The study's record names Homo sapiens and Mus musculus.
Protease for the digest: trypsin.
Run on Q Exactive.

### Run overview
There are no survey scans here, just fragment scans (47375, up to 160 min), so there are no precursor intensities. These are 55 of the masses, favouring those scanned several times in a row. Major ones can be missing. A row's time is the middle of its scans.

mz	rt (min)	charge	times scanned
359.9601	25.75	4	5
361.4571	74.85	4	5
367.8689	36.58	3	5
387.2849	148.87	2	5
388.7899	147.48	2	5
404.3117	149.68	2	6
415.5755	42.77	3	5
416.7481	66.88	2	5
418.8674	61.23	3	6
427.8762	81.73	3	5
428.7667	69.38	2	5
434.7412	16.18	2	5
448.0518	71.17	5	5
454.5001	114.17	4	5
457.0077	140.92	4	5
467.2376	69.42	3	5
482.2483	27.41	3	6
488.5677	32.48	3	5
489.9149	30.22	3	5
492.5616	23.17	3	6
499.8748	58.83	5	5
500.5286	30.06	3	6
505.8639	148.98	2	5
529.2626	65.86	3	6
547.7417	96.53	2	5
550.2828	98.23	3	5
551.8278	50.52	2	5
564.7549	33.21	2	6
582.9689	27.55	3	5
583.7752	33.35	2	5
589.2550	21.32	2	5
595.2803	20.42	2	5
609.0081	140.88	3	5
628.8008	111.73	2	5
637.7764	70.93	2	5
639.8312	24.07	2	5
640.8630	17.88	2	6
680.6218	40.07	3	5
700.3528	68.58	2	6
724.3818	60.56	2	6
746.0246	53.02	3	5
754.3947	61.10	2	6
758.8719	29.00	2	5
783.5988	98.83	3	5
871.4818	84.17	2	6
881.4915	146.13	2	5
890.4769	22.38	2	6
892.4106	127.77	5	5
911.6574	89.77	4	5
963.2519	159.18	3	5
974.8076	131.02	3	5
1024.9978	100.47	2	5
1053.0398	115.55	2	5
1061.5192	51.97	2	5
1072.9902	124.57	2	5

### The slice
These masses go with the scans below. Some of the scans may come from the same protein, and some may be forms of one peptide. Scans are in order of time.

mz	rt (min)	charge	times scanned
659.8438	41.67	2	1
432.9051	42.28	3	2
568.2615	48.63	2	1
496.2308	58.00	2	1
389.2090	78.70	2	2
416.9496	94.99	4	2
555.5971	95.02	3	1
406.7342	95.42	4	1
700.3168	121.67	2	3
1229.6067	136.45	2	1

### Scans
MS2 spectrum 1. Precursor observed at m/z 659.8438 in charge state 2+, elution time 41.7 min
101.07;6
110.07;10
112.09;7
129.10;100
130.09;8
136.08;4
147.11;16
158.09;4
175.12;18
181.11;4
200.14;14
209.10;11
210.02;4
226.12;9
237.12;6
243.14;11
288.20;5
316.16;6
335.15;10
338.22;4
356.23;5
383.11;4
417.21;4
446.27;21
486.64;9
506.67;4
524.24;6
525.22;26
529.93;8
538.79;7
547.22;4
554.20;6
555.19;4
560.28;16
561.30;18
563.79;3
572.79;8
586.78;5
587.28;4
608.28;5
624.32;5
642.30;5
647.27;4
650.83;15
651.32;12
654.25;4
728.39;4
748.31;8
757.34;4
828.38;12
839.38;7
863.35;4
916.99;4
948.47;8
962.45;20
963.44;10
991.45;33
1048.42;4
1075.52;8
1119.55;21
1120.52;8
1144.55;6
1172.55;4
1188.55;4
Assignments:
ion	m/z
Q immonium	101.07
y1-H2O	129.10
y1-NH3	130.09
Y immonium	136.08
y1	147.11
b2	200.14
y9++	560.28
b10++	586.78
y10++	624.32
precursor-H2O++	650.83
precursor-NH3++	651.32
y6	757.34
y7	828.38
y8	991.45
y9	1119.55
b10	1172.55
Best match: AKKYAMEQSIK and a sodium ion in place of a proton (+21.982 Da), position not fixed by the fragments
Posterior probability: 90%
Alternative assignments: none in contention

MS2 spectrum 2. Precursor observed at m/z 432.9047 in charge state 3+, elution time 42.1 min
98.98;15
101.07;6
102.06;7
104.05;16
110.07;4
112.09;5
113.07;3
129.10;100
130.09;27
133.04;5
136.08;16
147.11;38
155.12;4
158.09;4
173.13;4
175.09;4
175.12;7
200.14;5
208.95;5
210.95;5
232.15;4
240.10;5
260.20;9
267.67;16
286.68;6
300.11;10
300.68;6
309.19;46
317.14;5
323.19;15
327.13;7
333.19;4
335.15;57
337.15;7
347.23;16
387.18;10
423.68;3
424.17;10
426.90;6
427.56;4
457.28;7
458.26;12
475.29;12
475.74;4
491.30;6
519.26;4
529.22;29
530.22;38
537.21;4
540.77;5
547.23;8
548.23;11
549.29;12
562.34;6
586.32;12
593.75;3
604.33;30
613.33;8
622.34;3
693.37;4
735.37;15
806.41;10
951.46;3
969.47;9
Relative to scan 1, the neutral mass is about 21.98 Da lighter. The peaks in common include scan 1's b2 and y1. Moved by the same mass, divided by the ion's charge: scan 1's y6 to 735.37, y7 to 806.41, y8 to 969.47, y9++ to 549.29, y10++ to 613.33.
Assignments:
ion	m/z
Q immonium	101.07
E immonium	102.06
M immonium	104.05
y1-H2O	129.10
y1-NH3	130.09
Y immonium	136.08
y1	147.11
b2	200.14
y2	260.20
y3	347.23
precursor-H2O+++	426.90
y4-NH3	458.26
y4	475.29
b8++	475.74
b4	491.30
y9-NH3++	540.77
y9++	549.29
b5	562.34
y5-H2O	586.32
y5	604.33
y10++	613.33
b6	693.37
y6	735.37
y7	806.41
y8-H2O	951.46
y8	969.47
Best match: AKKYAMEQSIK
Posterior probability: 99%
Alternative assignments: none in contention

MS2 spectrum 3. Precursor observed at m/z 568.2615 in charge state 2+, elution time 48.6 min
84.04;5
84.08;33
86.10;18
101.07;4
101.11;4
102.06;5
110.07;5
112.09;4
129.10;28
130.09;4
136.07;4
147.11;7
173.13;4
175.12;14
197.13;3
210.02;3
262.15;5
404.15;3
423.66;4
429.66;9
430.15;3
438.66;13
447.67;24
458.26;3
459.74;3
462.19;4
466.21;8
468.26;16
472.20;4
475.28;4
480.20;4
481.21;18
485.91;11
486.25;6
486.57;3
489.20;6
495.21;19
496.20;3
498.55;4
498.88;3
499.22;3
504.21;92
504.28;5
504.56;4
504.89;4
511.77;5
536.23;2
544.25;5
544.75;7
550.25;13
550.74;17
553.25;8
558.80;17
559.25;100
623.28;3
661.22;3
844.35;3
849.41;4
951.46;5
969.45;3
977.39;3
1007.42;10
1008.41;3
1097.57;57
Assignments:
ion	m/z
Q-NH3 immonium	84.04
K-NH3 immonium	84.08
L/I immonium	86.10
Q immonium	101.07
a1	101.11
y1-H2O	129.10
y1-NH3	130.09
Y immonium	136.07
y1	147.11
b7-H2O++	429.66
b7-NH3++	430.15
b7++	438.66
y4-NH3	458.26
y4	475.28
b8++	495.21
y8++	504.21
precursor-H2O++	559.25
b5	661.22
y7	844.35
y8	1007.42
Best match: KYAMEQSIK + a calcium ion in place of two protons (+37.947 Da) (site open)
Posterior probability: 90%
Alternative assignments: none in contention

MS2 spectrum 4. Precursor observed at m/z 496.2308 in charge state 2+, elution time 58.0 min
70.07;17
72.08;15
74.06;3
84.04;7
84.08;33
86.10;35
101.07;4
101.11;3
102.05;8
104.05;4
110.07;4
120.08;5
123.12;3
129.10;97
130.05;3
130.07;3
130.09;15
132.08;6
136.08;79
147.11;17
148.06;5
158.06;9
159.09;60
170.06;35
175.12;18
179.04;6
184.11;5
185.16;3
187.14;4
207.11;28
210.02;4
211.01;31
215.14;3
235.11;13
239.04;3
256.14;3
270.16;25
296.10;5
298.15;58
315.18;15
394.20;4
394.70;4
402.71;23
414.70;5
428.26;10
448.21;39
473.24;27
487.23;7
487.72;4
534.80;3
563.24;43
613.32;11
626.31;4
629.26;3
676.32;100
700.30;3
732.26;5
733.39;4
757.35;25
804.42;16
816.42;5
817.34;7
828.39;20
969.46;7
Relative to scan 1, this peptide measures about 327.23 Da lighter. Recurring here: scan 1's y1, y6 and y7.
Assignments:
ion	m/z
Q-NH3 immonium	84.04
K-NH3 immonium	84.08
L/I immonium	86.10
Q immonium	101.07
K immonium	101.11
M immonium	104.05
y1-H2O	129.10
y1-NH3	130.09
Y immonium	136.08
y1	147.11
a2	207.11
b2	235.11
y7++	414.70
precursor-NH3++	487.72
y5	626.31
b6	732.26
y6	757.35
y7	828.39
Best match: YAMEQSIK with a sodium ion in place of a proton (+21.982 Da) (unlocalised)
Posterior probability: 75%
Alternative assignments: none in contention

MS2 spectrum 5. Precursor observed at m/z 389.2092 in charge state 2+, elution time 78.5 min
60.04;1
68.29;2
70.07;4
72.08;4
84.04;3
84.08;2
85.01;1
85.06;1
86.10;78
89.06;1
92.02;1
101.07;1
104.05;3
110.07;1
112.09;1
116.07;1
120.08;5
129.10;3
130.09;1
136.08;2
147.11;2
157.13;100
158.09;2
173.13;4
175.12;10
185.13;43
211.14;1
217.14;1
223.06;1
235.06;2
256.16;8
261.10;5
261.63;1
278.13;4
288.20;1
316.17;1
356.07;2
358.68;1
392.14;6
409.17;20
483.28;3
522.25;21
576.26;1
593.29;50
Assignments:
ion	m/z
L/I immonium	86.10
M immonium	104.05
R-NH3 immonium	112.09
a2	157.13
y1-NH3	158.09
y1	175.12
b2	185.13
int. MC	235.06
b3	256.16
y2-NH3	261.10
y4++	261.63
y2	278.13
int. AIM	316.17
y3-NH3	392.14
y3	409.17
y4	522.25
y5-NH3	576.26
y5	593.29
Best match: ALAIMCR
Posterior probability: 98%
Alternative assignments: none in contention

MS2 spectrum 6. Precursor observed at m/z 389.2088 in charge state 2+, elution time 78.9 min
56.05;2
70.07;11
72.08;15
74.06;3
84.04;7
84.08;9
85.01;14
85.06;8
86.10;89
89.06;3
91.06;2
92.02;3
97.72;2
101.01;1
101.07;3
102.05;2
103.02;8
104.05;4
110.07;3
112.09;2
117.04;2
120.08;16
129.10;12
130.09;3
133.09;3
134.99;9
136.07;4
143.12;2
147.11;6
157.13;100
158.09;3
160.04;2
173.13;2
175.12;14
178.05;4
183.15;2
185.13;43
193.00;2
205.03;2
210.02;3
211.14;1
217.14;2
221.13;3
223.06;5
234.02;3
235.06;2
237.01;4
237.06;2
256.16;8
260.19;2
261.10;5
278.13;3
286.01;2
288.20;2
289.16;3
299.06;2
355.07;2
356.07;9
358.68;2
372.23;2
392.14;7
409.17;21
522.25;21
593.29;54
The same precursor as scan 5 and at about the same time. The peaks in common include that scan's b2, b3, y1, y2, y3, y4 and y5.
Assignments:
ion	m/z
L/I immonium	86.10
M immonium	104.05
R-NH3 immonium	112.09
a2	157.13
y1-NH3	158.09
y1	175.12
b2	185.13
int. MC	235.06
b3	256.16
y2-NH3	261.10
y2	278.13
y3-NH3	392.14
y3	409.17
y4	522.25
y5	593.29
Best match: ALAIMCR
Posterior probability: 98%
Alternative assignments: none in contention

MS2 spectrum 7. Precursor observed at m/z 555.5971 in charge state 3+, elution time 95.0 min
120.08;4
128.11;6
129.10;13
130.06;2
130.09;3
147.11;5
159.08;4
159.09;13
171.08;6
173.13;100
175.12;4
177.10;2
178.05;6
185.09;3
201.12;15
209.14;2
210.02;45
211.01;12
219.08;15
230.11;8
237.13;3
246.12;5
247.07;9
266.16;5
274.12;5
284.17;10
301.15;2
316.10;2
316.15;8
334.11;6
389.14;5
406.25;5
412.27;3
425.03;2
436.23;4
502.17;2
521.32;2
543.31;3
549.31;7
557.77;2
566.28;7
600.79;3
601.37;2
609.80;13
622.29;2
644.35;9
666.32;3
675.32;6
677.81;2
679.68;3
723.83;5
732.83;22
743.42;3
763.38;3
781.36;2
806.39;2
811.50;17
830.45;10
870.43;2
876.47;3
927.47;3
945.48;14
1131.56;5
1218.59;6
Assignments:
ion	m/z
y1-H2O	129.10
y1-NH3	130.09
y1	147.11
W immonium	159.09
a2	173.13
b2	201.12
int. MS	219.08
int. SW-CO	246.12
int. DM	247.07
y2-H2O	266.16
int. SW	274.12
y2	284.17
int. DMS-H2O	316.10
b3	316.15
int. DMS	334.11
int. SWD	389.14
y3	412.27
y4	543.31
y9-NH3++	557.77
y9++	566.28
y10-H2O++	600.79
y10++	609.80
y5	644.35
y11++	675.32
y12-H2O++	723.83
y12++	732.83
y6	743.42
y7	830.45
y8-H2O	927.47
y8	945.48
y9	1131.56
y10	1218.59
Best match: SIDMSWDSVTMKHK
Posterior probability: 99%
Alternative assignments: none in contention

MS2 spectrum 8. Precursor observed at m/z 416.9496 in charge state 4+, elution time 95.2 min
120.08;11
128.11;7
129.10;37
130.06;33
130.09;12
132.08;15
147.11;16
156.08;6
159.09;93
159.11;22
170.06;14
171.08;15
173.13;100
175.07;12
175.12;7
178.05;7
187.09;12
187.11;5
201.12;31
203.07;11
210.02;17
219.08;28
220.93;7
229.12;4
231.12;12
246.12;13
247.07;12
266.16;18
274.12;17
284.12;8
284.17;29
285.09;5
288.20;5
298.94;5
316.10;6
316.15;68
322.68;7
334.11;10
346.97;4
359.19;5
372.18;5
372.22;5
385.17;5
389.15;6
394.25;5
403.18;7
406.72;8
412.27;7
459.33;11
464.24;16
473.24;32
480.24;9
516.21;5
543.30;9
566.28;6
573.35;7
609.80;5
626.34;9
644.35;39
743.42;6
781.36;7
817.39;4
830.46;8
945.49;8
Same neutral mass as scan 7, in a different charge state and at about the same time. Shared peaks include scan 7's y3, y4, y5, y6, y7, y8, y9++ and y10++.
Assignments:
ion	m/z
y1-H2O	129.10
y1-NH3	130.09
y1	147.11
W immonium	159.09
int. SV-CO	159.11
a2	173.13
int. DS-CO	175.07
int. SV	187.11
b2	201.12
int. DS	203.07
int. MS	219.08
int. ID	229.12
int. SW-CO	246.12
int. DM	247.07
y2-H2O	266.16
int. SW	274.12
y2	284.17
int. DMS-H2O	316.10
b3	316.15
y5++	322.68
int. DMS	334.11
y6++	372.22
int. SWD	389.15
y3-H2O	394.25
int. DSVT	403.18
y7-H2O++	406.72
y3	412.27
y8-H2O++	464.24
y8++	473.24
b5-H2O	516.21
y4	543.30
y9++	566.28
y10++	609.80
y5-H2O	626.34
y5	644.35
y6	743.42
y7	830.46
y8	945.49
Best match: SIDMSWDSVTMKHK
Posterior probability: 99%
Alternative assignments: none in contention

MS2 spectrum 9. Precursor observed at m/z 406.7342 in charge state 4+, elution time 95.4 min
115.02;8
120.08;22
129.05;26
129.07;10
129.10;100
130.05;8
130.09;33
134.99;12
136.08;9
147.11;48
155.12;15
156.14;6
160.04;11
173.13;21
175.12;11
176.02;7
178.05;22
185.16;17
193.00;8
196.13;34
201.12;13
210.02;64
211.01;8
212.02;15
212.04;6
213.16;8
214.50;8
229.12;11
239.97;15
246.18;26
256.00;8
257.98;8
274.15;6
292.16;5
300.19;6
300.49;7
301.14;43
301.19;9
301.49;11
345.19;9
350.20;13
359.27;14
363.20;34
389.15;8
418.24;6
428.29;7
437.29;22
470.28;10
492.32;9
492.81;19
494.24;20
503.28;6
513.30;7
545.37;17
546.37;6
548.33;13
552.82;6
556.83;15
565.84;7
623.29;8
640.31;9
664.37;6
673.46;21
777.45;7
Assignments:
ion	m/z
y1-H2O	129.10
y1-NH3	130.09
Y immonium	136.08
y1	147.11
y2	246.18
b2-H2O	274.15
b2	292.16
int. SVL	300.19
b3-H2O	345.19
y3	359.27
b3	363.20
y8-H2O++	428.29
y8++	437.29
y9-H2O++	492.32
y9-NH3++	492.81
b4	494.24
y5	545.37
y10-H2O++	556.83
y10++	565.84
b5	623.29
y6	673.46
Best match: KYAMEQSIKSVLVK
Posterior probability: 99%
Alternative assignments: none in contention

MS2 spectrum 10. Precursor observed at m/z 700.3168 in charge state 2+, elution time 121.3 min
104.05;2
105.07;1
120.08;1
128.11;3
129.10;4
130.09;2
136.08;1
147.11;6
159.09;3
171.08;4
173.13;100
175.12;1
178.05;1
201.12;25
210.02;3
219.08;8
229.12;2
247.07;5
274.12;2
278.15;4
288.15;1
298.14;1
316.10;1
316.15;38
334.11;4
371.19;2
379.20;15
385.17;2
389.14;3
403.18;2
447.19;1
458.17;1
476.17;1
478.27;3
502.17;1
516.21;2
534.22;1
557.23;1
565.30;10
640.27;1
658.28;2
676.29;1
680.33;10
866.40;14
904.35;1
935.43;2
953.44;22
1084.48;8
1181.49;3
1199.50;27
Compared with scan 8, this peptide measures about 265.15 Da lighter. The peaks in common include that scan's b2, b3 and y1. Moved by the same mass: that scan's y4 to 278.15 (y2 here), y5 to 379.20 (y3 here), y6 to 478.27 (y4 here), y7 to 565.30 (y5 here), y8 to 680.33 (y6 here).
Assignments:
ion	m/z
M immonium	104.05
y1-H2O	129.10
y1-NH3	130.09
y1	147.11
W immonium	159.09
a2	173.13
b2	201.12
int. MS	219.08
int. ID	229.12
int. DM	247.07
int. SW	274.12
y2	278.15
a3	288.15
b3-H2O	298.14
int. DMS-H2O	316.10
b3	316.15
int. DMS	334.11
y3	379.20
int. SWD	389.14
int. DSVT	403.18
b4	447.19
int. SWDS	476.17
y4	478.27
b5-H2O	516.21
b5	534.22
y5	565.30
y6	680.33
y7	866.40
b8-H2O	904.35
y8-H2O	935.43
y8	953.44
y9	1084.48
y10-H2O	1181.49
y10	1199.50
Best match: SIDMSWDSVTMK
Posterior probability: 99%
Alternative assignments: none in contention

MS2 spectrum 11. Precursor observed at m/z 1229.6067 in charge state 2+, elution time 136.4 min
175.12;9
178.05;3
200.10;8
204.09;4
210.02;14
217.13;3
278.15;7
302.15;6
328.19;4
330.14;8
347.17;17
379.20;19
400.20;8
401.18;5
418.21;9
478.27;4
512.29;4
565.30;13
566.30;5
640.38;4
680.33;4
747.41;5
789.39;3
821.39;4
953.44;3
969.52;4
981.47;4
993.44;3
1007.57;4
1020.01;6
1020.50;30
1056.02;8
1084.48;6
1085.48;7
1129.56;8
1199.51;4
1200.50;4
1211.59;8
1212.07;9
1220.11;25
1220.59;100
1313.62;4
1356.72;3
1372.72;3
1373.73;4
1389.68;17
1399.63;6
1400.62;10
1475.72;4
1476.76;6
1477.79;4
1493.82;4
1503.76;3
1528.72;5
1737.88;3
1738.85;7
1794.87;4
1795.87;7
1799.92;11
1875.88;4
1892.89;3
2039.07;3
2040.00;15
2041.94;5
Assignments:
ion	m/z
b2	200.10
y2	278.15
int. PFG	302.15
b3-NH3	330.14
b3	347.17
y3	379.20
b4-H2O	400.20
b4-NH3	401.18
b4	418.21
y4	478.27
int. PFGPI	512.29
y5	565.30
int. PFGPIK	640.38
y6	680.33
y8	953.44
y18++	1020.01
y18++ 13C	1020.50
y9	1084.48
y9 13C	1085.48
y10	1199.51
b13	1372.72
b13 13C	1373.73
y12	1399.63
y12 13C	1400.62
b14	1503.76
y16	1794.87
y16 13C	1795.87
Best match: QAFAPFGPIKSIDMSWDSVTMK selected as M+2
Posterior probability: 99%
Alternative assignments: none in contention

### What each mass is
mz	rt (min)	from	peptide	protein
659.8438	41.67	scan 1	AKKYAMEQSIK with a sodium ion in place of a proton (+21.982 Da); the site is not settled	PUF60
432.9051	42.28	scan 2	AKKYAMEQSIK	PUF60
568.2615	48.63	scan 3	KYAMEQSIK, carrying a calcium ion in place of two protons (+37.947 Da) at an undetermined site	PUF60
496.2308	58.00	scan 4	YAMEQSIK with a sodium ion in place of a proton (+21.982 Da) (unlocalised) (uncertain)	PUF60, if the peptide is right
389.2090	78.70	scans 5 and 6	ALAIMCR	PUF60
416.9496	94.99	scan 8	SIDMSWDSVTMKHK	PUF60
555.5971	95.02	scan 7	SIDMSWDSVTMKHK	PUF60
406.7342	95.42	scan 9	KYAMEQSIKSVLVK	PUF60
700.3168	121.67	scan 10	SIDMSWDSVTMK	PUF60
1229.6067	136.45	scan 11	QAFAPFGPIKSIDMSWDSVTMK selected as M+2	PUF60

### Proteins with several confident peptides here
- Scans 1, 2, 3, 5, 6, 7, 8, 9, 10 and 11: 7 peptides of Poly(U)-binding-splicing factor PUF60 (PUF60, Q9UHX1, Homo sapiens). These scans cover residues 70-85, 124-130 and 147-170 of its 559 residues. Scan 4 may belong here too.